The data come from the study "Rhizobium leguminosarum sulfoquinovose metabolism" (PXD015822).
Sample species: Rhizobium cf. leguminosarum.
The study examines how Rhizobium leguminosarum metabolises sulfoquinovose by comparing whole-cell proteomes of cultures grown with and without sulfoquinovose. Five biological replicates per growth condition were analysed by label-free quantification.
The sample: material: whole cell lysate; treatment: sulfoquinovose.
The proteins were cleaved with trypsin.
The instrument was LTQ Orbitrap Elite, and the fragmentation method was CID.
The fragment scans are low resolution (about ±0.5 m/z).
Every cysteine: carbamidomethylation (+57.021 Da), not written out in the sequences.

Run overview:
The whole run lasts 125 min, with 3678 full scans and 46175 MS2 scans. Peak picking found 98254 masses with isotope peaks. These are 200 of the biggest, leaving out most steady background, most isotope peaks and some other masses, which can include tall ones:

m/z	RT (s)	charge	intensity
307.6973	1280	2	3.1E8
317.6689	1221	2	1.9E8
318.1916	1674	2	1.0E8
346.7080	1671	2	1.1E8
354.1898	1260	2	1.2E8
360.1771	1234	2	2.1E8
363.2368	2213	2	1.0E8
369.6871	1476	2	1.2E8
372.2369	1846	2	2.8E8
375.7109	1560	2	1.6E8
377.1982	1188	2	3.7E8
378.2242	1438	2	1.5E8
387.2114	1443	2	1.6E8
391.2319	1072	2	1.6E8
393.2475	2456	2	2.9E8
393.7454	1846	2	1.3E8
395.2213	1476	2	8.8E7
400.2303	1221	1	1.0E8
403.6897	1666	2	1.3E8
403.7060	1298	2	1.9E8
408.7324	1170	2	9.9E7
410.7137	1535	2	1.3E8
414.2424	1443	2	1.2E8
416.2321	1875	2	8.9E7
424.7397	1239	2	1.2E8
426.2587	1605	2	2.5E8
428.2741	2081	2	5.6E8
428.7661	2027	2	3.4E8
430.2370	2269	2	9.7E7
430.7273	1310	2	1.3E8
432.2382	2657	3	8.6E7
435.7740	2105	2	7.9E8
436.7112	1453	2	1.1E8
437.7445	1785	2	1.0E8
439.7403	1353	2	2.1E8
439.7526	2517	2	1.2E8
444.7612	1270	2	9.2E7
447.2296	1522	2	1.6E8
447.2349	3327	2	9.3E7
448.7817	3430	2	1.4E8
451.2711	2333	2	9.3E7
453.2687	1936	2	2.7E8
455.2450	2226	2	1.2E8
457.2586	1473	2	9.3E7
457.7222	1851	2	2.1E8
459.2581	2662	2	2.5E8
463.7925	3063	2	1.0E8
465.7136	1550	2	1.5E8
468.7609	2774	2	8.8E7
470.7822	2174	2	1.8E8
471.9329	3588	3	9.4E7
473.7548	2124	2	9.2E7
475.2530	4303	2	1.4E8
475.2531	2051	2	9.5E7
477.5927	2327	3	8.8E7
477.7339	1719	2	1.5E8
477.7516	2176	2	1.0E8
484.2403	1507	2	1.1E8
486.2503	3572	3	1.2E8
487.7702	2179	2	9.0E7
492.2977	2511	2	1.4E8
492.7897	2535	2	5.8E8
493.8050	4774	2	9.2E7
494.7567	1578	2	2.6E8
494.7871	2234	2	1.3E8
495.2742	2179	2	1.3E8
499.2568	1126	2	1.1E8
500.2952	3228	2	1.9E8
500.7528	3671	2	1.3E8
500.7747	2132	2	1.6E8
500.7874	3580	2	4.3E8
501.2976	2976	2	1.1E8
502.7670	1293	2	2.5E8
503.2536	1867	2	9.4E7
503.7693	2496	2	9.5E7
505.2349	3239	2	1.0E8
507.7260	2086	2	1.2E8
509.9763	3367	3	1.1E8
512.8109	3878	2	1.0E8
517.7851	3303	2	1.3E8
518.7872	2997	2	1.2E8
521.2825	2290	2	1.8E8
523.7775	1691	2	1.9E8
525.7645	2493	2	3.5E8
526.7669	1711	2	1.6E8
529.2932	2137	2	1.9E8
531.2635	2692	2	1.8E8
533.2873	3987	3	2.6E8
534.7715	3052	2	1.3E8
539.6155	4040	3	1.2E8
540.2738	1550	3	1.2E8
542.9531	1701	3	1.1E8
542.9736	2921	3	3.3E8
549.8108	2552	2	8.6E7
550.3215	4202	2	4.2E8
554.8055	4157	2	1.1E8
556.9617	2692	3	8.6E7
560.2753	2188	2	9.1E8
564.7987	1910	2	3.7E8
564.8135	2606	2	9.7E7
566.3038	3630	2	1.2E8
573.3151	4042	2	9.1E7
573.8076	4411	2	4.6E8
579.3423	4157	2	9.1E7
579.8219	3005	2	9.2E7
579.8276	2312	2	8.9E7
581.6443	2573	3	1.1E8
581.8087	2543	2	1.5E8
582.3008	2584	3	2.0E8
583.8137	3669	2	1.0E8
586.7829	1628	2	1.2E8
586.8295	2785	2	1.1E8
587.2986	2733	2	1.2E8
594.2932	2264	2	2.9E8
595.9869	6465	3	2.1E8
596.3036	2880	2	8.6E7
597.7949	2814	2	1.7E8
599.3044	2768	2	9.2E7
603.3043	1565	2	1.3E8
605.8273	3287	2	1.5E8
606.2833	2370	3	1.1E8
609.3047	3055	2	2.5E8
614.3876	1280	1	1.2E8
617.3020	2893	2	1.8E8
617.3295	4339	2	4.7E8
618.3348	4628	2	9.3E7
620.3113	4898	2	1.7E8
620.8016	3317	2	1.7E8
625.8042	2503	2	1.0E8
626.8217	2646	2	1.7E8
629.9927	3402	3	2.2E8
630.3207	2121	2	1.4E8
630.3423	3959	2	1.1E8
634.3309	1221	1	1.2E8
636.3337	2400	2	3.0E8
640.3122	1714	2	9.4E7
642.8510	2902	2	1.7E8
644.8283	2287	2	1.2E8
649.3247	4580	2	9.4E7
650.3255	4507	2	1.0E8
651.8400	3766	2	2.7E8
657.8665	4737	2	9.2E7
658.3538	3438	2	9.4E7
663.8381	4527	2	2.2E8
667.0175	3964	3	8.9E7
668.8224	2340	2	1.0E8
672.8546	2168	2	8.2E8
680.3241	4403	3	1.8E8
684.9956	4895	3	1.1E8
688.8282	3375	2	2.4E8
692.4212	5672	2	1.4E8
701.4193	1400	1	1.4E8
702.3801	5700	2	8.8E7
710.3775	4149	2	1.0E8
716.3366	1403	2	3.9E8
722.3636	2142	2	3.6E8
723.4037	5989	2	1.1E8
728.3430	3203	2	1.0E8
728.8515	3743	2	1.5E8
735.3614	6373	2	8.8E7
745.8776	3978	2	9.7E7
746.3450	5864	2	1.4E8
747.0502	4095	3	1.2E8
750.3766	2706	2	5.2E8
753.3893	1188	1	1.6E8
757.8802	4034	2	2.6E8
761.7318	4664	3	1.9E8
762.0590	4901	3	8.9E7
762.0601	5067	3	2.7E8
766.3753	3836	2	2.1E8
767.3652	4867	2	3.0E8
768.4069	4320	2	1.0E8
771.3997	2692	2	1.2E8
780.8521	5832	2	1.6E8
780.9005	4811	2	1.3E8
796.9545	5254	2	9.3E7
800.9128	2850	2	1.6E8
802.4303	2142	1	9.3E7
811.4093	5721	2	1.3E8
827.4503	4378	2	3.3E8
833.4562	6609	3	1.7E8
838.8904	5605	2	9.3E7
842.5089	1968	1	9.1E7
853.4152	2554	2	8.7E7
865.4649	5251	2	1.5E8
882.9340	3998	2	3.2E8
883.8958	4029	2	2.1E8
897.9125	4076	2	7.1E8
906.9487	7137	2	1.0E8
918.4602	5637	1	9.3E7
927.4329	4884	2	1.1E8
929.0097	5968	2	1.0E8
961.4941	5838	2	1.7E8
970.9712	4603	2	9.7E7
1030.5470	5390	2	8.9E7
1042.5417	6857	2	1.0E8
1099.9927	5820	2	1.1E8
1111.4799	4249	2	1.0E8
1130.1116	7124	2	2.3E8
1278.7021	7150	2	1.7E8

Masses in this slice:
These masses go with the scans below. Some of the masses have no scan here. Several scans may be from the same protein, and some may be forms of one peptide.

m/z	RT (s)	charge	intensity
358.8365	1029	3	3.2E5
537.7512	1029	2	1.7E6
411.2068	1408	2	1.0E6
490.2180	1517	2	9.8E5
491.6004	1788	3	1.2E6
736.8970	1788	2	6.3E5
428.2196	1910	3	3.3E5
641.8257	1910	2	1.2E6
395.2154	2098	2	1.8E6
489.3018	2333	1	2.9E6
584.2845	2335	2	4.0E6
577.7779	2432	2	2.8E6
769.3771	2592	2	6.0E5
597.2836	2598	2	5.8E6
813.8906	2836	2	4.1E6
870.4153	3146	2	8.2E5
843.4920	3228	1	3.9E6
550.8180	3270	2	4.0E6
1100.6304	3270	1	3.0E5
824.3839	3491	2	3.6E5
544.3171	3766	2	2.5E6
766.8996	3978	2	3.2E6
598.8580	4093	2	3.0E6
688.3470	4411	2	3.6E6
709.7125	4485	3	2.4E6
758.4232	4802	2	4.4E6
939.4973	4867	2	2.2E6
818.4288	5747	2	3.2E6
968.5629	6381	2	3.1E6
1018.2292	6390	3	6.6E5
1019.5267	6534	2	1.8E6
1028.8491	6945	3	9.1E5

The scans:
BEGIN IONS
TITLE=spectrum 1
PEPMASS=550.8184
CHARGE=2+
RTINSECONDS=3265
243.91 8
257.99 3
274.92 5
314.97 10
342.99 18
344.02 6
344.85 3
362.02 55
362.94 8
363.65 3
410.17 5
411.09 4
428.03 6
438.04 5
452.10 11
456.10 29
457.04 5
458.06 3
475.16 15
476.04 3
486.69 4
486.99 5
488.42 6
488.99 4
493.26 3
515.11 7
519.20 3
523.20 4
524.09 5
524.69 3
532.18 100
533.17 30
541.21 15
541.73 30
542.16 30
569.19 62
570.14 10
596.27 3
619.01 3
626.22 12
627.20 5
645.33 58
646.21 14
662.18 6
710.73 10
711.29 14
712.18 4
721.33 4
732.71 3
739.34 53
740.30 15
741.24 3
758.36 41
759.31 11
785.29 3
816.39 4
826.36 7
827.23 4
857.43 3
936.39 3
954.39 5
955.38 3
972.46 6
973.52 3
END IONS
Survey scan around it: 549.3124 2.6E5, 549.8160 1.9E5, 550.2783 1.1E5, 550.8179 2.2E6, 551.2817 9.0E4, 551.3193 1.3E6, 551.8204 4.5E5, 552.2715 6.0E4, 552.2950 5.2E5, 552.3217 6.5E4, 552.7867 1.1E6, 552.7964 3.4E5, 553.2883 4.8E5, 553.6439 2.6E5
Match: GADVILGLSQK 99%
Ion assignments:
* 362.02 = y3
* 475.16 = y4
* 532.18 = y5
* 645.33 = y6
* 758.36 = y7
* 857.43 = y8
* 972.46 = y9
* 486.69 = y9 2+
* 243.91 = b3
* 342.99 = b4
* 456.10 = b5
* 569.19 = b6
* 626.22 = b7
* 739.34 = b8
* 826.36 = b9
* 954.39 = b10
* 438.04 = b5-H2O
* 721.33 = b8-H2O
* 936.39 = b10-H2O
* 314.97 = a4
* 541.21 = a6
* 711.29 = a8
* 541.73 = parent-H2O 2+
* 362.94 = y3 M+1
* 457.04 = b5 M+1
* 476.04 = y4 M+1
* 533.17 = y5 M+1
* 570.14 = b6 M+1
* 646.21 = y6 M+1
* 740.30 = b8 M+1
* 759.31 = y7 M+1
* 827.23 = b9 M+1
* 973.52 = y9 M+1

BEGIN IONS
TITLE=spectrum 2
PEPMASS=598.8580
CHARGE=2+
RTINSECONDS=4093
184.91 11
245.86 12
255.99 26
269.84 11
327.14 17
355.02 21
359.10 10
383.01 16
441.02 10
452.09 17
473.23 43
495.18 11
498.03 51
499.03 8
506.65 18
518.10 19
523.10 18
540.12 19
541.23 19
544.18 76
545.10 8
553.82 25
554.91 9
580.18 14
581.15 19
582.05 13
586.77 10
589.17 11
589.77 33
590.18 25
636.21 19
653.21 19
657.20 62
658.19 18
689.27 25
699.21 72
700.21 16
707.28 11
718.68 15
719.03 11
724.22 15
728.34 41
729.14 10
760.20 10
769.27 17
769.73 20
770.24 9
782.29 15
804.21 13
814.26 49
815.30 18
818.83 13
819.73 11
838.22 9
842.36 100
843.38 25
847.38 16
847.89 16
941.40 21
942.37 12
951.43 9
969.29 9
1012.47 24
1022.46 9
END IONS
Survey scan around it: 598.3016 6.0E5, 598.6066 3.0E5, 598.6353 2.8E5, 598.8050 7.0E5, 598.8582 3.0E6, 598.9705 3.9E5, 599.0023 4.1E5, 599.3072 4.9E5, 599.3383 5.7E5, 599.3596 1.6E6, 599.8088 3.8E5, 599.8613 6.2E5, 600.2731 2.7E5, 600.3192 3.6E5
Match: IAAVNALANLAR 99%
Ion assignments:
* 359.10 = y3
* 473.23 = y4
* 544.18 = y5
* 657.20 = y6
* 728.34 = y7
* 842.36 = y8
* 941.40 = y9
* 1012.47 = y10
* 506.65 = y10 2+
* 184.91 = b2
* 255.99 = b3
* 355.02 = b4
* 540.12 = b6
* 653.21 = b7
* 724.22 = b8
* 951.43 = b10
* 1022.46 = b11
* 452.09 = b5-NH3
* 523.10 = b6-NH3
* 636.21 = b7-NH3
* 707.28 = b8-NH3
* 327.14 = a4
* 589.77 = parent-H2O 2+
* 545.10 = y5 M+1
* 658.19 = y6 M+1
* 843.38 = y8 M+1
* 942.37 = y9 M+1

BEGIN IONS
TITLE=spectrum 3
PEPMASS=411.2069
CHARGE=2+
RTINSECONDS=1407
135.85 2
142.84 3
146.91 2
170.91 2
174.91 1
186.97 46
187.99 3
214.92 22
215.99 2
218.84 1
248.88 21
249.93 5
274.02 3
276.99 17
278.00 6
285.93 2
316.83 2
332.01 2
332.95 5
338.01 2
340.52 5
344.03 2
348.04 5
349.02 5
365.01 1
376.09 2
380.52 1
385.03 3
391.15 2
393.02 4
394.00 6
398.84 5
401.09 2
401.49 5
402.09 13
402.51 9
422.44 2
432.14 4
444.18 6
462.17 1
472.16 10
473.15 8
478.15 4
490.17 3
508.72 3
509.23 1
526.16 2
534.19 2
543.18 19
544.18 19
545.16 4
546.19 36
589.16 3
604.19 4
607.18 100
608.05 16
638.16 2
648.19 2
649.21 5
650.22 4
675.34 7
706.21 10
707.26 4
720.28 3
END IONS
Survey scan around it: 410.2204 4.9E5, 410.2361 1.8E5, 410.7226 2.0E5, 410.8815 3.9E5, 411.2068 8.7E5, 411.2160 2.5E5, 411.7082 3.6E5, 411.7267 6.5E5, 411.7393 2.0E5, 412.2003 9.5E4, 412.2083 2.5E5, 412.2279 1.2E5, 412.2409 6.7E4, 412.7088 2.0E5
Match: TLEEAMK 99%
Ion assignments:
* 349.02 = y3
* 478.15 = y4
* 607.18 = y5
* 720.28 = y6
* 214.92 = b2
* 675.34 = b6
* 589.16 = y5-H2O
* 186.97 = a2
* 402.09 = parent-H2O 2+
* 608.05 = y5 M+1

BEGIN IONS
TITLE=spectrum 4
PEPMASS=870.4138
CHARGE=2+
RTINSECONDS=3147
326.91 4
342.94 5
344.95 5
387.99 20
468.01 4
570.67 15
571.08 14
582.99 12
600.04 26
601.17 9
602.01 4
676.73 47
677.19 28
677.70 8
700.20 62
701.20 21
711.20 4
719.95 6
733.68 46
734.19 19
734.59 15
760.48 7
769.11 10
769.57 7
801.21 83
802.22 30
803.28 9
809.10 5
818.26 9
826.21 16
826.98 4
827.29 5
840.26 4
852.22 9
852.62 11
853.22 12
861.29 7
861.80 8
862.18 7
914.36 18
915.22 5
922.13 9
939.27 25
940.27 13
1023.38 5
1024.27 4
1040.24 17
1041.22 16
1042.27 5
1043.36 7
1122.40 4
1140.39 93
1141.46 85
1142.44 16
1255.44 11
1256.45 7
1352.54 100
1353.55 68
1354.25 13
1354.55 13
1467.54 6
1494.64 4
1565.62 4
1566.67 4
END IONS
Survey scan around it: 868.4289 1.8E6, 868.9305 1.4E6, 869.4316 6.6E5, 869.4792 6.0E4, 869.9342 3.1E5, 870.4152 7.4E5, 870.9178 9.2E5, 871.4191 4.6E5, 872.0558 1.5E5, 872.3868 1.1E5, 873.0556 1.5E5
Match: AMANPDPEITPEEVAR 99%
Ion assignments:
* 344.95 = y3
* 700.20 = y6
* 801.21 = y7
* 914.36 = y8
* 1043.36 = y9
* 1140.39 = y10
* 570.67 = y10 2+
* 1255.44 = y11
* 1352.54 = y12
* 676.73 = y12 2+
* 733.68 = y13 2+
* 769.11 = y14 2+
* 387.99 = b4
* 600.04 = b6
* 826.21 = b8
* 939.27 = b9
* 1040.24 = b10
* 1494.64 = b14
* 1565.62 = b15
* 1122.40 = y10-H2O
* 468.01 = b5-NH3
* 582.99 = b6-NH3
* 809.10 = b8-NH3
* 1023.38 = b10-NH3
* 861.29 = parent-H2O 2+
* 601.17 = b6 M+1
* 701.20 = y6 M+1
* 802.22 = y7 M+1
* 915.22 = y8 M+1
* 940.27 = b9 M+1
* 1141.46 = y10 M+1
* 1256.45 = y11 M+1
* 1353.55 = y12 M+1
* 1566.67 = b15 M+1

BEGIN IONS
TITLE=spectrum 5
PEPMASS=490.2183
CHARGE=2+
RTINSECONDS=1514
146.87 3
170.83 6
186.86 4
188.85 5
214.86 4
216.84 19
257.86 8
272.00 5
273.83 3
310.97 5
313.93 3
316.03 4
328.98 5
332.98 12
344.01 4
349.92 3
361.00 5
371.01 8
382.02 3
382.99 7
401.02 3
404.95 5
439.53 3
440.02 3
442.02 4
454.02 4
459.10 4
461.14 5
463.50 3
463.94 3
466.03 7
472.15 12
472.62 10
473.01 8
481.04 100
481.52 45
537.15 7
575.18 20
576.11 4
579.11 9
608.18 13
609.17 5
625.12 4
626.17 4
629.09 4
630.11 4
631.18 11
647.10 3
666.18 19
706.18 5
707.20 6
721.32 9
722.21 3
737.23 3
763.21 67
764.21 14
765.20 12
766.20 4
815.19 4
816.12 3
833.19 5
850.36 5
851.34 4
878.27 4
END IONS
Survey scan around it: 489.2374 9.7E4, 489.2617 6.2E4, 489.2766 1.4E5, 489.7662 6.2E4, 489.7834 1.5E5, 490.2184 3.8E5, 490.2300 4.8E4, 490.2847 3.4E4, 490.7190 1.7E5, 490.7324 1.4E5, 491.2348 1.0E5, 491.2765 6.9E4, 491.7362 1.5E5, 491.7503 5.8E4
Match: SEGMNQWK 99%
Ion assignments:
* 146.87 = y1
* 332.98 = y2
* 461.14 = y3
* 575.18 = y4
* 706.18 = y5
* 763.21 = y6
* 216.84 = b2
* 273.83 = b3
* 404.95 = b4
* 647.10 = b6
* 833.19 = b7
* 316.03 = y2-NH3
* 629.09 = b6-H2O
* 630.11 = b6-NH3
* 815.19 = b7-H2O
* 188.85 = a2
* 481.04 = parent-H2O 2+
* 576.11 = y4 M+1
* 764.21 = y6 M+1

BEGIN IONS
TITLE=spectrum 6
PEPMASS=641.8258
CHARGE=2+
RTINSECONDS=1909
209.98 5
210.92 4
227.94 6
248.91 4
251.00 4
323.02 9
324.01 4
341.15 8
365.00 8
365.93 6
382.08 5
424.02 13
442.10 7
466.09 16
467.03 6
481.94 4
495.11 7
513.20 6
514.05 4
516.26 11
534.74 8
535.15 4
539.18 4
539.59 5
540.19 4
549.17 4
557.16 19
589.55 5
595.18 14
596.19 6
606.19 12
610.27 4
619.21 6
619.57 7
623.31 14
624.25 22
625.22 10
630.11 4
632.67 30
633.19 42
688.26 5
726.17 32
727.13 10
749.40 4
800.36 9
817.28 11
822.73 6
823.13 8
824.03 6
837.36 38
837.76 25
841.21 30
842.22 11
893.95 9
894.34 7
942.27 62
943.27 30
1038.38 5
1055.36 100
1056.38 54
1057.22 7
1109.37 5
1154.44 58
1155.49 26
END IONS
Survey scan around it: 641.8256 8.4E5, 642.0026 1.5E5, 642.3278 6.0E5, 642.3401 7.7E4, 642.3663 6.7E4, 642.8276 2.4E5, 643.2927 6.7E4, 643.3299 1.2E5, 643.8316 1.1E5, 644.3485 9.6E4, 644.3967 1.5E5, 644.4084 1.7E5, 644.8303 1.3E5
Match: KVITDMEGYAR 99%
Ion assignments:
* 466.09 = y4
* 595.18 = y5
* 726.17 = y6
* 841.21 = y7
* 942.27 = y8
* 1055.36 = y9
* 1154.44 = y10
* 341.15 = b3
* 442.10 = b4
* 557.16 = b5
* 688.26 = b6
* 817.28 = b7
* 823.13 = y7-H2O
* 1038.38 = y9-NH3
* 209.98 = b2-H2O
* 323.02 = b3-H2O
* 424.02 = b4-H2O
* 539.18 = b5-H2O
* 800.36 = b7-NH3
* 632.67 = parent-H2O 2+
* 467.03 = y4 M+1
* 596.19 = y5 M+1
* 727.13 = y6 M+1
* 842.22 = y7 M+1
* 943.27 = y8 M+1
* 1056.38 = y9 M+1
* 1155.49 = y10 M+1

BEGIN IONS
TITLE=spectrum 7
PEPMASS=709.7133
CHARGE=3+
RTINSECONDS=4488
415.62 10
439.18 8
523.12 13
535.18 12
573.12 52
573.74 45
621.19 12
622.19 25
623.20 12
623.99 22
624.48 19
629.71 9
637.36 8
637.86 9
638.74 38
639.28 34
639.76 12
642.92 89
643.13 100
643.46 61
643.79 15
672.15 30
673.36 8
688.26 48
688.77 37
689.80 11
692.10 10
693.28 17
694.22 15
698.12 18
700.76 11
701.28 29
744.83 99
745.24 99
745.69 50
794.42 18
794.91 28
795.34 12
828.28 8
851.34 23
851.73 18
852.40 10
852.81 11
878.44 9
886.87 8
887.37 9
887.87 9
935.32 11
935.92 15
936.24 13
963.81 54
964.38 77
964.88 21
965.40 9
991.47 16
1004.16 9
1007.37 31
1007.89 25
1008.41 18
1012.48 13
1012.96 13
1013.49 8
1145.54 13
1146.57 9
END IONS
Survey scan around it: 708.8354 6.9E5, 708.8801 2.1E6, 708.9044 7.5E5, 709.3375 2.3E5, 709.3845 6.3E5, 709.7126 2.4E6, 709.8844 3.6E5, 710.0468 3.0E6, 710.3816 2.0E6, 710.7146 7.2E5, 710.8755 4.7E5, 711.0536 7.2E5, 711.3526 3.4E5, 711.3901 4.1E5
Match: LSGPANVLVMPAFHSASISTK 99%
Ion assignments:
* 535.18 = y5
* 693.28 = y7
* 1145.54 = y11
* 573.12 = y11 2+
* 638.74 = y12 2+
* 688.26 = y13 2+
* 745.24 = y14 2+
* 794.42 = y15 2+
* 886.87 = y17 2+
* 935.92 = y18 2+
* 964.38 = y19 2+
* 643.13 = y19 3+
* 1007.37 = y20 2+
* 672.15 = y20 3+
* 621.19 = b7-H2O
* 622.19 = b7-NH3
* 851.34 = b9 or y16 2+
* 623.20 = b7-NH3 M+1
* 1146.57 = y11 M+1

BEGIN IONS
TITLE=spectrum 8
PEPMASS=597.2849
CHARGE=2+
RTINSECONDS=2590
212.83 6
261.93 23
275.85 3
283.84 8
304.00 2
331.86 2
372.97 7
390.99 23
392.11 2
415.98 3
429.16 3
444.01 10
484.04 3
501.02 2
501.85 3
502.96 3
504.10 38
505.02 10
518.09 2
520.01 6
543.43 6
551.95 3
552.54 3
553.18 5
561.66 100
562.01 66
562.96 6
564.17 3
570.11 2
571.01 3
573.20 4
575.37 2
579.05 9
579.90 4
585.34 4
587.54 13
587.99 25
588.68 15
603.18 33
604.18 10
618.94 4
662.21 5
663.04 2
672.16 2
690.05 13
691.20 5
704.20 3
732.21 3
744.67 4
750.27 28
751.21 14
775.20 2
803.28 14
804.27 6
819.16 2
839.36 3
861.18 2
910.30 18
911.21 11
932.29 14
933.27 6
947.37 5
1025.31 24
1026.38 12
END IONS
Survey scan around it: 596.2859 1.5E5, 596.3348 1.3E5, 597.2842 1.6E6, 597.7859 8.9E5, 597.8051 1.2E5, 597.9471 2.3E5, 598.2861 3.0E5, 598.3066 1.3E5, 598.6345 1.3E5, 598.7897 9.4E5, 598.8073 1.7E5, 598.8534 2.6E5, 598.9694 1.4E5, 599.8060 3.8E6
Match: APDCFVIESR 99%
Ion assignments:
* 261.93 = y2
* 390.99 = y3
* 504.10 = y4
* 603.18 = y5
* 750.27 = y6
* 910.30 = y7
* 1025.31 = y8
* 561.66 = y9 2+
* 444.01 = b4
* 690.05 = b6
* 803.28 = b7
* 932.29 = b8
* 372.97 = y3-H2O
* 732.21 = y6-H2O
* 672.16 = b6-H2O
* 415.98 = a4
* 775.20 = a7
* 587.99 = parent-H2O 2+
* 392.11 = y3 M+1
* 505.02 = y4 M+1
* 604.18 = y5 M+1
* 691.20 = b6 M+1
* 751.21 = y6 M+1
* 804.27 = b7 M+1
* 911.21 = y7 M+1
* 933.27 = b8 M+1
* 1026.38 = y8 M+1

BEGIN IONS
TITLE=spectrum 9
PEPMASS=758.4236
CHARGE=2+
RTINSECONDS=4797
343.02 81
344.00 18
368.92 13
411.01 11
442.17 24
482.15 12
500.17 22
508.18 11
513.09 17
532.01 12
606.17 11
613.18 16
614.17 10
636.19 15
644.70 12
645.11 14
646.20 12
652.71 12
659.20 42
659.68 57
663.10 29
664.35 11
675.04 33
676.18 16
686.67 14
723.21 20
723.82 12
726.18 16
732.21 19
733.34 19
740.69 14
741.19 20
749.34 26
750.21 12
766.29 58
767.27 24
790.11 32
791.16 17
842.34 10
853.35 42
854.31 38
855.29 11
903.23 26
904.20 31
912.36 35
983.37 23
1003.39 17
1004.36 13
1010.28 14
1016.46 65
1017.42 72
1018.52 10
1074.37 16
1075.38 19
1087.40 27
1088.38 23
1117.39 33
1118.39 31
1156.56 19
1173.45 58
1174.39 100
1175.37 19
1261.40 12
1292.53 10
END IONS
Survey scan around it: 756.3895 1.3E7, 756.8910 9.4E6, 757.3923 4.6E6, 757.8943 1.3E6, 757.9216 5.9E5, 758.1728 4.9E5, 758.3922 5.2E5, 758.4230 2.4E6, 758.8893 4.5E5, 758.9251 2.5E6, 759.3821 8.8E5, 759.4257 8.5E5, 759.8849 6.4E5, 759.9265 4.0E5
Match: DLSLAYSPGVAVPVK 99%
Ion assignments:
* 343.02 = y3
* 442.17 = y4
* 513.09 = y5
* 766.29 = y8
* 853.35 = y9
* 1016.46 = y10
* 1087.40 = y11
* 500.17 = b5
* 663.10 = b6
* 904.20 = b9
* 1003.39 = b10
* 1074.37 = b11
* 1173.45 = b12
* 411.01 = b4-H2O
* 482.15 = b5-H2O
* 645.11 = b6-H2O
* 732.21 = b7-H2O
* 767.27 = y8 M+1
* 1004.36 = b10 M+1
* 1088.38 = y11 M+1

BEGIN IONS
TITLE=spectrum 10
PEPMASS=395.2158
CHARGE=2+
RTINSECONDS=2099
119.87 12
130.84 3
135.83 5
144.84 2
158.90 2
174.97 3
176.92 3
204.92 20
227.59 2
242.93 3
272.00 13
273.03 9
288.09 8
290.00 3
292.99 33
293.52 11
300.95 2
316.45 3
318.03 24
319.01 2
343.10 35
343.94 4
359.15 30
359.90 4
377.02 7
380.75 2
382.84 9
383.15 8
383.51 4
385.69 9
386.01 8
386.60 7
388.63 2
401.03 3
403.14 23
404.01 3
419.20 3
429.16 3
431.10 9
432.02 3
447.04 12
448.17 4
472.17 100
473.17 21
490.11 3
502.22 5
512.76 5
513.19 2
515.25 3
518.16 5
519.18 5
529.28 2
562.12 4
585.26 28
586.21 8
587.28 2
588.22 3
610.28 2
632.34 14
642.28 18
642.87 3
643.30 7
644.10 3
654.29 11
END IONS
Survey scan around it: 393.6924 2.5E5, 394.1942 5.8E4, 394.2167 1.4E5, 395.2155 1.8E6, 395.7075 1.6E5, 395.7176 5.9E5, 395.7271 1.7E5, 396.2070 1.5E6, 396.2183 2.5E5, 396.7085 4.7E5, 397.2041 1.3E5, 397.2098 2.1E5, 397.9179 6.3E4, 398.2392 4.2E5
Match: FGIEAPR 99%
Ion assignments:
* 174.97 = y1
* 272.00 = y2
* 343.10 = y3
* 472.17 = y4
* 585.26 = y5
* 292.99 = y5 2+
* 642.28 = y6
* 204.92 = b2
* 318.03 = b3
* 447.04 = b4
* 518.16 = b5
* 429.16 = b4-H2O
* 176.92 = a2
* 290.00 = a3
* 448.17 = b4 M+1
* 473.17 = y4 M+1
* 586.21 = y5 M+1

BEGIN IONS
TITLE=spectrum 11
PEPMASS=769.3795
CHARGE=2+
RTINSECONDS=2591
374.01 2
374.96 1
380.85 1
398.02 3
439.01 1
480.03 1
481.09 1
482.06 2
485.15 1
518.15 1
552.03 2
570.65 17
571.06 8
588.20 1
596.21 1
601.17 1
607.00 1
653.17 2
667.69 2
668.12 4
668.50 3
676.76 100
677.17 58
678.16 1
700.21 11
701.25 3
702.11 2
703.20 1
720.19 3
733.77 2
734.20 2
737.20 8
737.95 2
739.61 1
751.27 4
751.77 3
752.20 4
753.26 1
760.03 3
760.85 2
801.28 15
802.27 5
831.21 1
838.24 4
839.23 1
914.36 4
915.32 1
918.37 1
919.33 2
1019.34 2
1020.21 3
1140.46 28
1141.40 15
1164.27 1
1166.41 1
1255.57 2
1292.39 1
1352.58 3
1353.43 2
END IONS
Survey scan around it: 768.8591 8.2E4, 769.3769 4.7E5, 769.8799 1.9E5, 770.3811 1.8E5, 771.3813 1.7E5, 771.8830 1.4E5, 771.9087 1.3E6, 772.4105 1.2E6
Relative to scan 4, this peptide measures about 202.07 Da lighter. Recurring here: scan 4's y6, y7, y8, y10, y10 2+, y12 and y12 2+. Shifted by that mass: that scan's b6 to 398.02 (b4 here), b9 to 737.20 (b7 here), b10 to 838.24 (b8 here).
Match: ANPDPEITPEEVAR 99%
Ion assignments:
* 700.21 = y6
* 801.28 = y7
* 914.36 = y8
* 1140.46 = y10
* 570.65 = y10 2+
* 1352.58 = y12
* 676.76 = y12 2+
* 398.02 = b4
* 737.20 = b7
* 838.24 = b8
* 667.69 = y12-H2O 2+
* 720.19 = b7-NH3
* 701.25 = y6 M+1
* 802.27 = y7 M+1
* 839.23 = b8 M+1
* 915.32 = y8 M+1
* 1141.40 = y10 M+1
* 1353.43 = y12 M+1

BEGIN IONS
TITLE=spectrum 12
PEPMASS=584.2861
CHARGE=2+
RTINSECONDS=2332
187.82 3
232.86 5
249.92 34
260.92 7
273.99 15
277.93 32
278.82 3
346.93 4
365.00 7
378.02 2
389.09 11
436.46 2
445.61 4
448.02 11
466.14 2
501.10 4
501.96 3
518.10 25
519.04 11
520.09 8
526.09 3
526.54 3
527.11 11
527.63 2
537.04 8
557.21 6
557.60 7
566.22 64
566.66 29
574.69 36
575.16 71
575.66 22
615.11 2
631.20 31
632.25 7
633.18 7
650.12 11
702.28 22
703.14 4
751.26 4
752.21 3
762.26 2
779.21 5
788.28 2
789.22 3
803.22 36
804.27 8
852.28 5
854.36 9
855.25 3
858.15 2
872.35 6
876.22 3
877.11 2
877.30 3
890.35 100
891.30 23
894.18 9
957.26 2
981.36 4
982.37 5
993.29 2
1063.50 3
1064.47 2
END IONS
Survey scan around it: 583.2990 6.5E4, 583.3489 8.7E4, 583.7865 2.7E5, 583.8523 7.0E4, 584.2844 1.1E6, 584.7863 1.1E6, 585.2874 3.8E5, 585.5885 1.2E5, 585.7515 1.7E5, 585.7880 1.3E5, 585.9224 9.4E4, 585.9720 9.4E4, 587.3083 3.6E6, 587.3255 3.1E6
Match: NYSTALEDVR 99%
Ion assignments:
* 273.99 = y2
* 389.09 = y3
* 518.10 = y4
* 631.20 = y5
* 702.28 = y6
* 803.22 = y7
* 890.35 = y8
* 445.61 = y8 2+
* 527.11 = y9 2+
* 277.93 = b2
* 365.00 = b3
* 466.14 = b4
* 537.04 = b5
* 650.12 = b6
* 779.21 = b7
* 894.18 = b8
* 993.29 = b9
* 501.10 = y4-NH3
* 872.35 = y8-H2O
* 260.92 = b2-NH3
* 346.93 = b3-H2O
* 448.02 = b4-H2O
* 762.26 = b7-NH3
* 876.22 = b8-H2O
* 249.92 = a2
* 575.16 = parent-H2O 2+
* 703.14 = y6 M+1
* 804.27 = y7 M+1
* 891.30 = y8 M+1

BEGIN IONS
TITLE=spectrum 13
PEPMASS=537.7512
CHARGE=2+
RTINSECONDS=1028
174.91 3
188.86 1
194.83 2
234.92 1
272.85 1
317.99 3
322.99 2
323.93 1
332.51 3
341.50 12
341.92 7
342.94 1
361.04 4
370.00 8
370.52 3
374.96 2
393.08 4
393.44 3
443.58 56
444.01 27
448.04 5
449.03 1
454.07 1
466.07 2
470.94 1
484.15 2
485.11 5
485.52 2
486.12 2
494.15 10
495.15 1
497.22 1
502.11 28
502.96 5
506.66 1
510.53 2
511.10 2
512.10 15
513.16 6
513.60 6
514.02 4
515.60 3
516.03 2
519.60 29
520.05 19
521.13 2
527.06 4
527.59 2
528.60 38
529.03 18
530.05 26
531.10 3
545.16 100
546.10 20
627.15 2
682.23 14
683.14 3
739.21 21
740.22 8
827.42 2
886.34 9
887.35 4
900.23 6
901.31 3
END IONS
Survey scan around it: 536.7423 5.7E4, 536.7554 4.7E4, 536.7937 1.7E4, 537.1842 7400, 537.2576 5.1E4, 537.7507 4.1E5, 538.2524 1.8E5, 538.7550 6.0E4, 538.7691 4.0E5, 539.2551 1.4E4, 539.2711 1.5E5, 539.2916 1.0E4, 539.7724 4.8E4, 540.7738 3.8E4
Match: STFGHPSGER 99%
Ion assignments:
* 174.91 = y1
* 361.04 = y3
* 448.04 = y4
* 545.16 = y5
* 682.23 = y6
* 341.50 = y6 2+
* 739.21 = y7
* 886.34 = y8
* 443.58 = y8 2+
* 494.15 = y9 2+
* 393.08 = b4
* 530.05 = b5
* 627.15 = b6
* 900.23 = b9
* 527.06 = y5-H2O
* 317.99 = b3-H2O
* 374.96 = b4-H2O
* 512.10 = b5-H2O
* 502.11 = a5
* 528.60 = parent-H2O 2+
* 449.03 = y4 M+1
* 513.16 = b5-H2O M+1
* 531.10 = b5 M+1
* 546.10 = y5 M+1
* 683.14 = y6 M+1
* 740.22 = y7 M+1
* 887.35 = y8 M+1
* 901.31 = b9 M+1

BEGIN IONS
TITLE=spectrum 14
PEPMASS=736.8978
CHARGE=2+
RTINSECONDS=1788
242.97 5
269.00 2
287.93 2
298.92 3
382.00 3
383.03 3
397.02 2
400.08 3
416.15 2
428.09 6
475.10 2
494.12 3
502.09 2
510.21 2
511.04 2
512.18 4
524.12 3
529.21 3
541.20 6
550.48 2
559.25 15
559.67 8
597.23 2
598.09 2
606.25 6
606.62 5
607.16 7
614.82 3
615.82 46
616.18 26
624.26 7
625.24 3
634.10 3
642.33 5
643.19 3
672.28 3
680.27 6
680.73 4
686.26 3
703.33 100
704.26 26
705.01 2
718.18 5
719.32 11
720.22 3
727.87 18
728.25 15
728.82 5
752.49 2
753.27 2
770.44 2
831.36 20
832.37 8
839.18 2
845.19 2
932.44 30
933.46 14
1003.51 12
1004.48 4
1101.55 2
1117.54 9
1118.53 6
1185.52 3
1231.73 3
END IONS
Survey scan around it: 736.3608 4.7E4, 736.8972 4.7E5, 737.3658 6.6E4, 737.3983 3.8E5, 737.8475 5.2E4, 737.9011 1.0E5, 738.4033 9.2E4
Match: LEINATKPMATQR 99%
Ion assignments:
* 475.10 = y4
* 606.25 = y5
* 703.33 = y6
* 831.36 = y7
* 416.15 = y7 2+
* 932.44 = y8
* 1003.51 = y9
* 1117.54 = y10
* 559.25 = y10 2+
* 615.82 = y11 2+
* 680.27 = y12 2+
* 541.20 = b5
* 642.33 = b6
* 770.44 = b7
* 686.26 = y6-NH3
* 624.26 = b6-H2O
* 727.87 = parent-H2O 2+
* 643.19 = b6 M+1
* 704.26 = y6 M+1
* 832.37 = y7 M+1
* 933.46 = y8 M+1
* 1004.48 = y9 M+1
* 1118.53 = y10 M+1

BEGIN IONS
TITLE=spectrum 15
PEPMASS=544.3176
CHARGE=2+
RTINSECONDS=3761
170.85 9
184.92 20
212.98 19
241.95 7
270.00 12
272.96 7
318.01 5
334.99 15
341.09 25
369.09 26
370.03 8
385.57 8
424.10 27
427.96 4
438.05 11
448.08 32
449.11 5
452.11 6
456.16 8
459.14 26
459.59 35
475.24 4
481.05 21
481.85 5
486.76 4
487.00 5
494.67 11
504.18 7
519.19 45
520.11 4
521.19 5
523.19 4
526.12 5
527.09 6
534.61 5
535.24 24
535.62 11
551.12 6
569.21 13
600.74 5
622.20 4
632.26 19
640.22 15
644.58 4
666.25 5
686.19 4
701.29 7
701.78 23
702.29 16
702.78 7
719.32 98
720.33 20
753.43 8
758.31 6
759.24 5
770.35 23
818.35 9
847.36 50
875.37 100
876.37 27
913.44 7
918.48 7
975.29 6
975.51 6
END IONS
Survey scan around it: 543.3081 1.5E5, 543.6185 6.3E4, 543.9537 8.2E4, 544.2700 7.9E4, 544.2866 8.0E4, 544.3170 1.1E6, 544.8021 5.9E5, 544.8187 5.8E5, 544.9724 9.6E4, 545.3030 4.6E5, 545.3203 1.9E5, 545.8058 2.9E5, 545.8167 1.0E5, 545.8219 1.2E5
Match: VIGVSLALCR 99%
Ion assignments:
* 334.99 = y2
* 448.08 = y3
* 519.19 = y4
* 632.26 = y5
* 719.32 = y6
* 818.35 = y7
* 875.37 = y8
* 494.67 = y9 2+
* 212.98 = b2
* 270.00 = b3
* 369.09 = b4
* 456.16 = b5
* 569.21 = b6
* 640.22 = b7
* 753.43 = b8
* 913.44 = b9
* 318.01 = y2-NH3
* 701.29 = y6-H2O
* 702.29 = y6-NH3
* 551.12 = b6-H2O
* 622.20 = b7-H2O
* 184.92 = a2
* 341.09 = a4
* 438.05 = b5-H2O or y8 2+
* 535.24 = parent-H2O 2+
* 370.03 = b4 M+1
* 449.11 = y3 M+1
* 520.11 = y4 M+1
* 720.33 = y6 M+1
* 876.37 = y8 M+1

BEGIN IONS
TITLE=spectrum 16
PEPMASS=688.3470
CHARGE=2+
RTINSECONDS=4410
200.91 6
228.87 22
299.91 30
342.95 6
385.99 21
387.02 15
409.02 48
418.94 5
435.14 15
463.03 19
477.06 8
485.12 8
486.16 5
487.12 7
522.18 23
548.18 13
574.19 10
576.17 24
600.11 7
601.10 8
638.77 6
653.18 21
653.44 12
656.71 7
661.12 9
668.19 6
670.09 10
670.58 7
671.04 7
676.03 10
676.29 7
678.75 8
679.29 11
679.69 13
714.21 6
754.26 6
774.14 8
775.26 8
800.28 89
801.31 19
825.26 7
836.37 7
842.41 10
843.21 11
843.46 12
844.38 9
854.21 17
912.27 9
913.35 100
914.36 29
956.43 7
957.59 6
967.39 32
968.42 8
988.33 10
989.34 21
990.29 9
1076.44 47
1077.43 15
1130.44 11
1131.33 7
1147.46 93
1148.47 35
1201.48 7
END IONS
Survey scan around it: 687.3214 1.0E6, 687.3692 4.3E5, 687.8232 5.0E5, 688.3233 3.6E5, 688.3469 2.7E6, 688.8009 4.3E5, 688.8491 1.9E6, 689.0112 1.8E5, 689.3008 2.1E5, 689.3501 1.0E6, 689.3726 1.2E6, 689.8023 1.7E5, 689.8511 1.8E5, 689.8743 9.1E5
Match: VEAYIDYLYAR 99%
Ion assignments:
* 409.02 = y3
* 522.18 = y4
* 800.28 = y6
* 913.35 = y7
* 1076.44 = y8
* 1147.46 = y9
* 574.19 = y9 2+
* 638.77 = y10 2+
* 228.87 = b2
* 299.91 = b3
* 463.03 = b4
* 576.17 = b5
* 854.21 = b7
* 967.39 = b8
* 1130.44 = b9
* 1201.48 = b10
* 668.19 = y5-NH3
* 836.37 = b7-H2O
* 200.91 = a2
* 435.14 = a4
* 548.18 = a5
* 679.29 = parent-H2O 2+
* 801.31 = y6 M+1
* 914.36 = y7 M+1
* 968.42 = b8 M+1
* 1077.43 = y8 M+1
* 1131.33 = b9 M+1
* 1148.47 = y9 M+1

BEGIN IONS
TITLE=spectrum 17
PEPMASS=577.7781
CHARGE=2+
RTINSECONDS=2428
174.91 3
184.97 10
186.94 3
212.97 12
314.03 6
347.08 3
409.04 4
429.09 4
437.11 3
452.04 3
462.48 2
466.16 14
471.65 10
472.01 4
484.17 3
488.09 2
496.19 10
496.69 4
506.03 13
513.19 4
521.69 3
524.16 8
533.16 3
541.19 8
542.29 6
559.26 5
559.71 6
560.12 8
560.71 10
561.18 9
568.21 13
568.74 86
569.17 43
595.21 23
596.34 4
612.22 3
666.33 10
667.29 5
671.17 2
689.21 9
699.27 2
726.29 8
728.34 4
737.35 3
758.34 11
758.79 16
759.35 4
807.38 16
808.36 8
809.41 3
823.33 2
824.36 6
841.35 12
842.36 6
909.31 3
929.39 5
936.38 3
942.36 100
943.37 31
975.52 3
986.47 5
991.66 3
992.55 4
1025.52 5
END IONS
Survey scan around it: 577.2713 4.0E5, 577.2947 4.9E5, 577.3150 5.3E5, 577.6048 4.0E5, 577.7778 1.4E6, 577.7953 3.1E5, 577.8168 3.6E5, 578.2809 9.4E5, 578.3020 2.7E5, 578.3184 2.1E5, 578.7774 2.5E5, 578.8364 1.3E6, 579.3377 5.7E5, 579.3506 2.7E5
Against scan 6, this peptide measures about 128.10 Da lighter. Shared peaks include scan 6's y4, y5, y6, y7 and y8. Shifted by that mass: scan 6's b3 to 212.97 (b2 here), b4 to 314.03 (b3 here), b5 to 429.09 (b4 here), b6 to 560.12 (b5 here), b7 to 689.21 (b6 here).
Match: VITDMEGYAR 99%
Ion assignments:
* 174.91 = y1
* 409.04 = y3
* 466.16 = y4
* 595.21 = y5
* 726.29 = y6
* 841.35 = y7
* 942.36 = y8
* 471.65 = y8 2+
* 212.97 = b2
* 314.03 = b3
* 429.09 = b4
* 560.12 = b5
* 689.21 = b6
* 909.31 = b8
* 823.33 = y7-H2O
* 824.36 = y7-NH3
* 671.17 = b6-H2O
* 728.34 = b7-H2O
* 184.97 = a2
* 568.74 = parent-H2O 2+
* 596.34 = y5 M+1
* 842.36 = y7 M+1
* 943.37 = y8 M+1

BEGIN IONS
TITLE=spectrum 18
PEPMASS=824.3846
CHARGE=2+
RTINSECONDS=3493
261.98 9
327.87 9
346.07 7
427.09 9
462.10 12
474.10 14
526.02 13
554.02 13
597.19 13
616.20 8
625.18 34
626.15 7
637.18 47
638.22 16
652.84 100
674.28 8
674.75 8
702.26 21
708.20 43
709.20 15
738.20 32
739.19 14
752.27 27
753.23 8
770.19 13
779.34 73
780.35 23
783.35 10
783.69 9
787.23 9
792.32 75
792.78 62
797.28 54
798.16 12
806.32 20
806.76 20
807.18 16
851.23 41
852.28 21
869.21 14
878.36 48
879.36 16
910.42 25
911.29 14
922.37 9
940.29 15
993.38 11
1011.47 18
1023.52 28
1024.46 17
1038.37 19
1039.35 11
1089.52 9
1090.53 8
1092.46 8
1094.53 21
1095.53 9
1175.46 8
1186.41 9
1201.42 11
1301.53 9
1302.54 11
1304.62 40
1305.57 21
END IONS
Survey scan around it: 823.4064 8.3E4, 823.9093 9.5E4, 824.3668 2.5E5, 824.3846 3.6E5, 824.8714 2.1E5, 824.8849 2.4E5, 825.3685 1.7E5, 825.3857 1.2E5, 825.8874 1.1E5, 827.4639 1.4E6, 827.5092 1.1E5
Match: EDVPDDVVAAYQGNR 99%
Ion assignments:
* 346.07 = y3
* 474.10 = y4
* 637.18 = y5
* 708.20 = y6
* 779.34 = y7
* 878.36 = y8
* 1092.46 = y10
* 1304.62 = y12
* 652.84 = y12 2+
* 702.26 = y13 2+
* 770.19 = b7
* 869.21 = b8
* 940.29 = b9
* 1011.47 = b10
* 1302.54 = b12
* 752.27 = b7-H2O
* 851.23 = b8-H2O
* 922.37 = b9-H2O
* 993.38 = b10-H2O
* 638.22 = y5 M+1
* 709.20 = y6 M+1
* 753.23 = b7-H2O M+1
* 780.35 = y7 M+1
* 852.28 = b8-H2O M+1
* 879.36 = y8 M+1
* 1305.57 = y12 M+1

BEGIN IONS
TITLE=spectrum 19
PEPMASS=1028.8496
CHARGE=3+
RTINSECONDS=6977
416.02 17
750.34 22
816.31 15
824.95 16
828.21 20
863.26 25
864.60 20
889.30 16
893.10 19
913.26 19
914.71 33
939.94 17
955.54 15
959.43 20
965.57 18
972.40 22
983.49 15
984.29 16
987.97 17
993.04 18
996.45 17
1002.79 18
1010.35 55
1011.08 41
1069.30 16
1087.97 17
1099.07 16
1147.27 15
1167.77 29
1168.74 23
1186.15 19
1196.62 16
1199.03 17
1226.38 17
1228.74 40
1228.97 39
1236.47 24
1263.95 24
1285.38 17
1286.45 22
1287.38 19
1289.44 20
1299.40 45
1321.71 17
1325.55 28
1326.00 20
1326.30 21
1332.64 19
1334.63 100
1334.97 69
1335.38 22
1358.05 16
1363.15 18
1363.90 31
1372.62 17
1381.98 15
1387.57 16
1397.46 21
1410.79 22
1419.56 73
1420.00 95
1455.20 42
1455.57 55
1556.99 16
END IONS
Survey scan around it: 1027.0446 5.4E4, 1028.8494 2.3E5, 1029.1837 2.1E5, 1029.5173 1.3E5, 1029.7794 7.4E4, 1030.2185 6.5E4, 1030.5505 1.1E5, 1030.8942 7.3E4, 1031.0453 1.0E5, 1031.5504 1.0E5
Match: TVFVADTAVHDMPTAVELADIAEEAAGLAR isolated at M+1 90%
Ion assignments:
* 416.02 = y4
* 816.31 = y8
* 1226.38 = y24 2+
* 893.10 = b17 2+
* 1099.07 = b21 2+
* 1199.03 = b23 2+
* 1263.95 = b24 2+
* 1299.40 = b25 2+
* 1334.63 = b26 2+
* 1363.15 = b27 2+
* 1420.00 = b28 2+
* 1455.57 = b29 2+
* 983.49 = y10-NH3
* 1410.79 = y14-H2O or b28-H2O 2+

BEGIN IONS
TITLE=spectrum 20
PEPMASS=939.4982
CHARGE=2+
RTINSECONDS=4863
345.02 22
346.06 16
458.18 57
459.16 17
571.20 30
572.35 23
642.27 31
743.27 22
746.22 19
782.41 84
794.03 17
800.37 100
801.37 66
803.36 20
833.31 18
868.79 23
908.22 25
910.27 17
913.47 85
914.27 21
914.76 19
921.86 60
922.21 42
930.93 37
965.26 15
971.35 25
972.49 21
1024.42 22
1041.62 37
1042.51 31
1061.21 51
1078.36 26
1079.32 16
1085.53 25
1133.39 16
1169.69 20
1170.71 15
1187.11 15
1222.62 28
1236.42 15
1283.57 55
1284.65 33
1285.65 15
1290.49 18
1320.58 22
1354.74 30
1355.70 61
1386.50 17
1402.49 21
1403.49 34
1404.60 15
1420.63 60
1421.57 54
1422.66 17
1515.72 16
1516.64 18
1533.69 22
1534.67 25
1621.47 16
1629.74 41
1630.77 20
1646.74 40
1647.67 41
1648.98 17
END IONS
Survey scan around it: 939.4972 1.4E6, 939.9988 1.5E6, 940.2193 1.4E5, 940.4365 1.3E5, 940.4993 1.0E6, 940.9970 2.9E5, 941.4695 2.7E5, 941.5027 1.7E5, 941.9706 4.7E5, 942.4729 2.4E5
Match: AAMSYANQQLGTAILLGR 99%
Ion assignments:
* 345.02 = y3
* 458.18 = y4
* 571.20 = y5
* 642.27 = y6
* 743.27 = y7
* 800.37 = y8
* 913.47 = y9
* 1041.62 = y10
* 1169.69 = y11
* 1283.57 = y12
* 1354.74 = y13
* 803.36 = y15 2+
* 965.26 = b9
* 1078.36 = b10
* 1236.42 = b12
* 1420.63 = b14
* 1533.69 = b15
* 1646.74 = b16
* 782.41 = y8-H2O
* 1290.49 = b13-NH3
* 1402.49 = b14-H2O
* 1515.72 = b15-H2O
* 1516.64 = b15-NH3
* 1629.74 = b16-NH3
* 459.16 = y4 M+1
* 801.37 = y8 M+1
* 914.27 = y9 M+1
* 1079.32 = b10 M+1
* 1170.71 = y11 M+1
* 1284.65 = y12 M+1
* 1421.57 = b14 M+1
* 1534.67 = b15 M+1
* 1630.77 = b16-NH3 M+1
* 1647.67 = b16 M+1

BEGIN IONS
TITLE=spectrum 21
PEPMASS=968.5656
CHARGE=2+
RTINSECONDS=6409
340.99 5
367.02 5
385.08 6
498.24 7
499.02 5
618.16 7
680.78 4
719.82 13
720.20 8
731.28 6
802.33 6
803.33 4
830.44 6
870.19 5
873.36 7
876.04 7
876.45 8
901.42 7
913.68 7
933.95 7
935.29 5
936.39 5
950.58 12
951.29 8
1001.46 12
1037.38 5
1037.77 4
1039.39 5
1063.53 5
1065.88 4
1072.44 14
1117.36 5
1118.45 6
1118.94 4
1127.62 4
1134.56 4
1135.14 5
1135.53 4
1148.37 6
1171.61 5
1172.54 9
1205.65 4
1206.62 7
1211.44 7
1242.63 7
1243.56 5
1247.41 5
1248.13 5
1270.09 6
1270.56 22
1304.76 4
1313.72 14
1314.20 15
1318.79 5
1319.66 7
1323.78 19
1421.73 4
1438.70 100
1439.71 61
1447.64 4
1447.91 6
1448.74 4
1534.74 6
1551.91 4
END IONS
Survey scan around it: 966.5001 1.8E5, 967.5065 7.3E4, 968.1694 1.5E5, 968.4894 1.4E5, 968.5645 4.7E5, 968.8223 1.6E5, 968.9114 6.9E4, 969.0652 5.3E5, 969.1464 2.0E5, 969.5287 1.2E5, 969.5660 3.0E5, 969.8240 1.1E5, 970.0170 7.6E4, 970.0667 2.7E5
Match: LISAIPVAVAQAAIESGVAR 99%
Ion assignments:
* 618.16 = y6
* 731.28 = y7
* 802.33 = y8
* 873.36 = y9
* 1001.46 = y10
* 1072.44 = y11
* 1171.61 = y12
* 1242.63 = y13
* 1438.70 = y15
* 719.82 = y15 2+
* 1551.91 = y16
* 498.24 = b5
* 1063.53 = b11
* 1134.56 = b12
* 1205.65 = b13
* 1318.79 = b14
* 1447.91 = b15
* 1323.78 = y14-H2O
* 1421.73 = y15-NH3
* 1243.56 = y13 M+1
* 1439.71 = y15 M+1
* 1448.74 = b15 M+1

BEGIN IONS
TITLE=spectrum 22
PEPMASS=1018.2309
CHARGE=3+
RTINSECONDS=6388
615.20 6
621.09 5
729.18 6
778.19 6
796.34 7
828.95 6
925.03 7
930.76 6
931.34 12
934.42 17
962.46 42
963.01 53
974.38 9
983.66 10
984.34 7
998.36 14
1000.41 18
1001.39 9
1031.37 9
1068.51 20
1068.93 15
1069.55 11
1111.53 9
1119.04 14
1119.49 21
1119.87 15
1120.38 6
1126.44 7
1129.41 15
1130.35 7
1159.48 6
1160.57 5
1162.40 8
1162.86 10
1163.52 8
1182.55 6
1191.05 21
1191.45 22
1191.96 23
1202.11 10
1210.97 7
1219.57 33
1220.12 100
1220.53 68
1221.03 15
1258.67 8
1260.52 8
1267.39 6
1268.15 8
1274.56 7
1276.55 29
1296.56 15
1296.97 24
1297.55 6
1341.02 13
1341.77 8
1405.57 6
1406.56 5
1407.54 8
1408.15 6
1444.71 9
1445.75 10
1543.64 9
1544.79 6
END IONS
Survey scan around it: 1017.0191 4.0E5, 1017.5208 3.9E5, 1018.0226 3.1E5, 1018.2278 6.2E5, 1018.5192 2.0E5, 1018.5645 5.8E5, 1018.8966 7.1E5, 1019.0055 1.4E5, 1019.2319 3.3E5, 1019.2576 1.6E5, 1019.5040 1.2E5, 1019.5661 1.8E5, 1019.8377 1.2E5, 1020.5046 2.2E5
Match: MLQELGGSTVIGPILVGLDKPVQITSMGAK 99%
Ion assignments:
* 934.42 = y9
* 1031.37 = y10
* 1159.48 = y11
* 1274.56 = y12
* 1444.71 = y14
* 828.95 = y16 2+
* 963.01 = y19 2+
* 1068.51 = y21 2+
* 1119.49 = y22 2+
* 1162.86 = y23 2+
* 1191.45 = y24 2+
* 1220.12 = y25 2+
* 1276.55 = y26 2+
* 1341.02 = y27 2+
* 615.20 = b5
* 729.18 = b7
* 1129.41 = b11
* 925.03 = y18-H2O 2+
* 1267.39 = y26-H2O 2+
* 1111.53 = b11-H2O
* 1130.35 = b11 M+1
* 1160.57 = y11 M+1

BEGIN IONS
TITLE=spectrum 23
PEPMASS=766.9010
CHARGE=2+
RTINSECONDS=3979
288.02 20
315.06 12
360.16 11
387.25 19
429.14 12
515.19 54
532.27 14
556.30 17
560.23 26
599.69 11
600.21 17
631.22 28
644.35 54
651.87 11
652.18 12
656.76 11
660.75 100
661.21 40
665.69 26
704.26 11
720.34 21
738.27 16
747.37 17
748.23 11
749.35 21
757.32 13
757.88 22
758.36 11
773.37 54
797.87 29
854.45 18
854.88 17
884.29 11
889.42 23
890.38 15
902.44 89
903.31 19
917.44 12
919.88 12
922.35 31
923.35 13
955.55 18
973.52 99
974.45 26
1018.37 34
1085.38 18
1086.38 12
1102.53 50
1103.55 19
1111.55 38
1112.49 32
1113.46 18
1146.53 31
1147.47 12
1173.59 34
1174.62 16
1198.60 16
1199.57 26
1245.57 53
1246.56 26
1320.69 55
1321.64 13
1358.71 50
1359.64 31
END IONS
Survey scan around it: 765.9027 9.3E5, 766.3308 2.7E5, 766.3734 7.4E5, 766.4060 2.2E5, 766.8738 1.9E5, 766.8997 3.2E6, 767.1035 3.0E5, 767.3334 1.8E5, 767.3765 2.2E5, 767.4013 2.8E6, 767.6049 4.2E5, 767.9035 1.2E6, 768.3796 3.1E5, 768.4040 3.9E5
Match: IVFAEAEEEQVLR 99%
Ion assignments:
* 387.25 = y3
* 515.19 = y4
* 644.35 = y5
* 773.37 = y6
* 902.44 = y7
* 973.52 = y8
* 1102.53 = y9
* 1173.59 = y10
* 1320.69 = y11
* 660.75 = y11 2+
* 360.16 = b3
* 560.23 = b5
* 631.22 = b6
* 889.42 = b8
* 1018.37 = b9
* 1146.53 = b10
* 1245.57 = b11
* 1358.71 = b12
* 532.27 = a5
* 757.88 = parent-H2O 2+
* 890.38 = b8 M+1
* 903.31 = y7 M+1
* 974.45 = y8 M+1
* 1103.55 = y9 M+1
* 1147.47 = b10 M+1
* 1174.62 = y10 M+1
* 1246.56 = b11 M+1
* 1321.64 = y11 M+1
* 1359.64 = b12 M+1

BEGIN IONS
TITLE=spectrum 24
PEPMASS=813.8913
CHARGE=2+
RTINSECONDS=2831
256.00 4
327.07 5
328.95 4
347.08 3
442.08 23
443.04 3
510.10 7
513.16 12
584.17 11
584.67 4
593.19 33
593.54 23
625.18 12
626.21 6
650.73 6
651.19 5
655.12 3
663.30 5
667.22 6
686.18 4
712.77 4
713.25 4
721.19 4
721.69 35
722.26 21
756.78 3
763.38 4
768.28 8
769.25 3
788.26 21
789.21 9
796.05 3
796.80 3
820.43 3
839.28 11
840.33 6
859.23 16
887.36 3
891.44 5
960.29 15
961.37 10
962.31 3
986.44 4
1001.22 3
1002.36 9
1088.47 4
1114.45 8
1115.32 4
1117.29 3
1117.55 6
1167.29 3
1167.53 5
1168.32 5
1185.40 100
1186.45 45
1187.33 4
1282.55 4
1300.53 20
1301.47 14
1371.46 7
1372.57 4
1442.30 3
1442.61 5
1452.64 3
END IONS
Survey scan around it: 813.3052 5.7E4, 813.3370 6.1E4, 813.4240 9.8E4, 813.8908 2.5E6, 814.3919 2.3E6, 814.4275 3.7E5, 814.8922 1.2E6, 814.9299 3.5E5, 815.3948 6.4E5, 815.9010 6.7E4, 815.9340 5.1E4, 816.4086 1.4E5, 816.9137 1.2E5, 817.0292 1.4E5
Match: AIAADPQTAYDYTAR 99%
Ion assignments:
* 347.08 = y3
* 510.10 = y4
* 625.18 = y5
* 788.26 = y6
* 859.23 = y7
* 960.29 = y8
* 1088.47 = y9
* 1185.40 = y10
* 593.19 = y10 2+
* 1300.53 = y11
* 650.73 = y11 2+
* 1371.46 = y12
* 686.18 = y12 2+
* 1442.61 = y13
* 721.69 = y13 2+
* 256.00 = b3
* 327.07 = b4
* 442.08 = b5
* 667.22 = b7
* 768.28 = b8
* 839.28 = b9
* 1002.36 = b10
* 1117.29 = b11
* 1452.64 = b14
* 1167.53 = y10-H2O
* 1168.32 = y10-NH3
* 584.17 = y10-H2O 2+
* 1282.55 = y11-H2O
* 443.04 = b5 M+1
* 626.21 = y5 M+1
* 769.25 = b8 M+1
* 789.21 = y6 M+1
* 840.33 = b9 M+1
* 961.37 = y8 M+1
* 1186.45 = y10 M+1
* 1301.47 = y11 M+1
* 1372.57 = y12 M+1

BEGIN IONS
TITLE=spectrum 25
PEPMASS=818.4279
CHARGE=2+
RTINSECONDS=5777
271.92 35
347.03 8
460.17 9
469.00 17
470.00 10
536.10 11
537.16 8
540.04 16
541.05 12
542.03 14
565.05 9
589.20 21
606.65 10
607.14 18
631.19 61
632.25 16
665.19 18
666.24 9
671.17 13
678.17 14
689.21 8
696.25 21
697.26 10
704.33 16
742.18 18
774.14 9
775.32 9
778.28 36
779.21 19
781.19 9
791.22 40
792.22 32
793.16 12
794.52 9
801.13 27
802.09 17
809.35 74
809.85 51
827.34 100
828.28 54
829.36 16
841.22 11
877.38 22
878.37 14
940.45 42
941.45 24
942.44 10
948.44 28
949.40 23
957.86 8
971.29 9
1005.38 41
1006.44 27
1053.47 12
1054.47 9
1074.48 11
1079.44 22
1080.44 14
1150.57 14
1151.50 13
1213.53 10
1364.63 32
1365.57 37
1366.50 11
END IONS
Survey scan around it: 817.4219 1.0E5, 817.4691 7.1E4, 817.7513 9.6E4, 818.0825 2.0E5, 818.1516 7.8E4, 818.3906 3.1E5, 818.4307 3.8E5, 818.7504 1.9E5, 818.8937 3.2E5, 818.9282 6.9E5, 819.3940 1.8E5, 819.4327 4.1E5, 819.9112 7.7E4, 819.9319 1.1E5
Match: FGSQYIIPVPFDPR 90%
Ion assignments:
* 271.92 = y2
* 631.19 = y5
* 827.34 = y7
* 940.45 = y8
* 1053.47 = y9
* 696.25 = b6
* 1005.38 = b9
* 1364.63 = b12
* 678.17 = b6-H2O
* 1074.48 = a10
* 632.25 = y5 M+1
* 697.26 = b6 M+1
* 828.28 = y7 M+1
* 941.45 = y8 M+1
* 1006.44 = b9 M+1
* 1054.47 = y9 M+1

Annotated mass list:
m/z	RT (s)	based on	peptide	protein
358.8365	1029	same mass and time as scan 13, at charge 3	STFGHPSGER	NADP-dependent malic enzyme (A0A7Y2R2Y2)
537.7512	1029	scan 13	STFGHPSGER	NADP-dependent malic enzyme (A0A7Y2R2Y2)
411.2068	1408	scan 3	TLEEAMK	NADP-dependent malic enzyme (A0A7Y2R2Y2)
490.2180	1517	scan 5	SEGMNQWK	a variant or close relative of NADP-dependent malic enzyme (A0A7Y2R2Y2)
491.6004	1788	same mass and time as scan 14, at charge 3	LEINATKPMATQR	NADP-dependent malic enzyme (A0A7Y2R2Y2)
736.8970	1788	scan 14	LEINATKPMATQR	NADP-dependent malic enzyme (A0A7Y2R2Y2)
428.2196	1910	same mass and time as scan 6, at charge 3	KVITDMEGYAR	NADP-dependent malic enzyme (A0A7Y2R2Y2)
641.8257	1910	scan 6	KVITDMEGYAR	NADP-dependent malic enzyme (A0A7Y2R2Y2)
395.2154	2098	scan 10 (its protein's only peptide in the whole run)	FGIEAPR	pdxA (rests on one peptide)
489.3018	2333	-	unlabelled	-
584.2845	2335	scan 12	NYSTALEDVR	NADP-dependent malic enzyme (A0A7Y2R2Y2)
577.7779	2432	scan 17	VITDMEGYAR	NADP-dependent malic enzyme (A0A7Y2R2Y2)
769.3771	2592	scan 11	ANPDPEITPEEVAR	NADP-dependent malic enzyme (A0A7Y2R2Y2)
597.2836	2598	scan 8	APDCFVIESR	NADP-dependent malic enzyme (A0A7Y2R2Y2)
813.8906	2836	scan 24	AIAADPQTAYDYTAR	NADP-dependent malic enzyme (A0A7Y2R2Y2)
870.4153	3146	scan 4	AMANPDPEITPEEVAR	NADP-dependent malic enzyme (A0A7Y2R2Y2)
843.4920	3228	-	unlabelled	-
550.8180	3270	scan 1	GADVILGLSQK	NADP-dependent malic enzyme (A0A7Y2R2Y2)
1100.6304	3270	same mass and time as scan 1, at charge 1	GADVILGLSQK	NADP-dependent malic enzyme (A0A7Y2R2Y2)
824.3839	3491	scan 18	EDVPDDVVAAYQGNR	NADP-dependent malic enzyme (A0A7Y2R2Y2)
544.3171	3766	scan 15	VIGVSLALCR	NADP-dependent malic enzyme (A0A7Y2R2Y2)
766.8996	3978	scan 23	IVFAEAEEEQVLR	NADP-dependent malic enzyme (A0A7Y2R2Y2)
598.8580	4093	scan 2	IAAVNALANLAR	NADP-dependent malic enzyme (A0A7Y2R2Y2)
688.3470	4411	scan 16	VEAYIDYLYAR	NADP-dependent malic enzyme (A0A7Y2R2Y2)
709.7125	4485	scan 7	LSGPANVLVMPAFHSASISTK	NADP-dependent malic enzyme (A0A7Y2R2Y2)
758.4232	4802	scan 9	DLSLAYSPGVAVPVK	NADP-dependent malic enzyme (A0A7Y2R2Y2)
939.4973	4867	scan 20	AAMSYANQQLGTAILLGR	NADP-dependent malic enzyme (A0A7Y2R2Y2)
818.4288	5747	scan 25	FGSQYIIPVPFDPR	NADP-dependent malic enzyme (A0A7Y2R2Y2)
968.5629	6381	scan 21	LISAIPVAVAQAAIESGVAR	NADP-dependent malic enzyme (A0A7Y2R2Y2)
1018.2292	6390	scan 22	MLQELGGSTVIGPILVGLDKPVQITSMGAK	NADP-dependent malic enzyme (A0A7Y2R2Y2)
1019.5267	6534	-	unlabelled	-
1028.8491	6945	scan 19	TVFVADTAVHDMPTAVELADIAEEAAGLAR isolated at M+1	NADP-dependent malic enzyme (A0A7Y2R2Y2)

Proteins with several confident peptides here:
- Scans 1, 2, 3, 4, 5, 6, 7, 8, 9, 11, 12, 13, 14, 15, 16, 17, 18, 19, 20, 21, 22, 23, 24 and 25: 24 peptides of NADP-dependent malic enzyme (HLI17_08685, A0A7Y2R2Y2, Rhizobium laguerreae) or of its close relatives.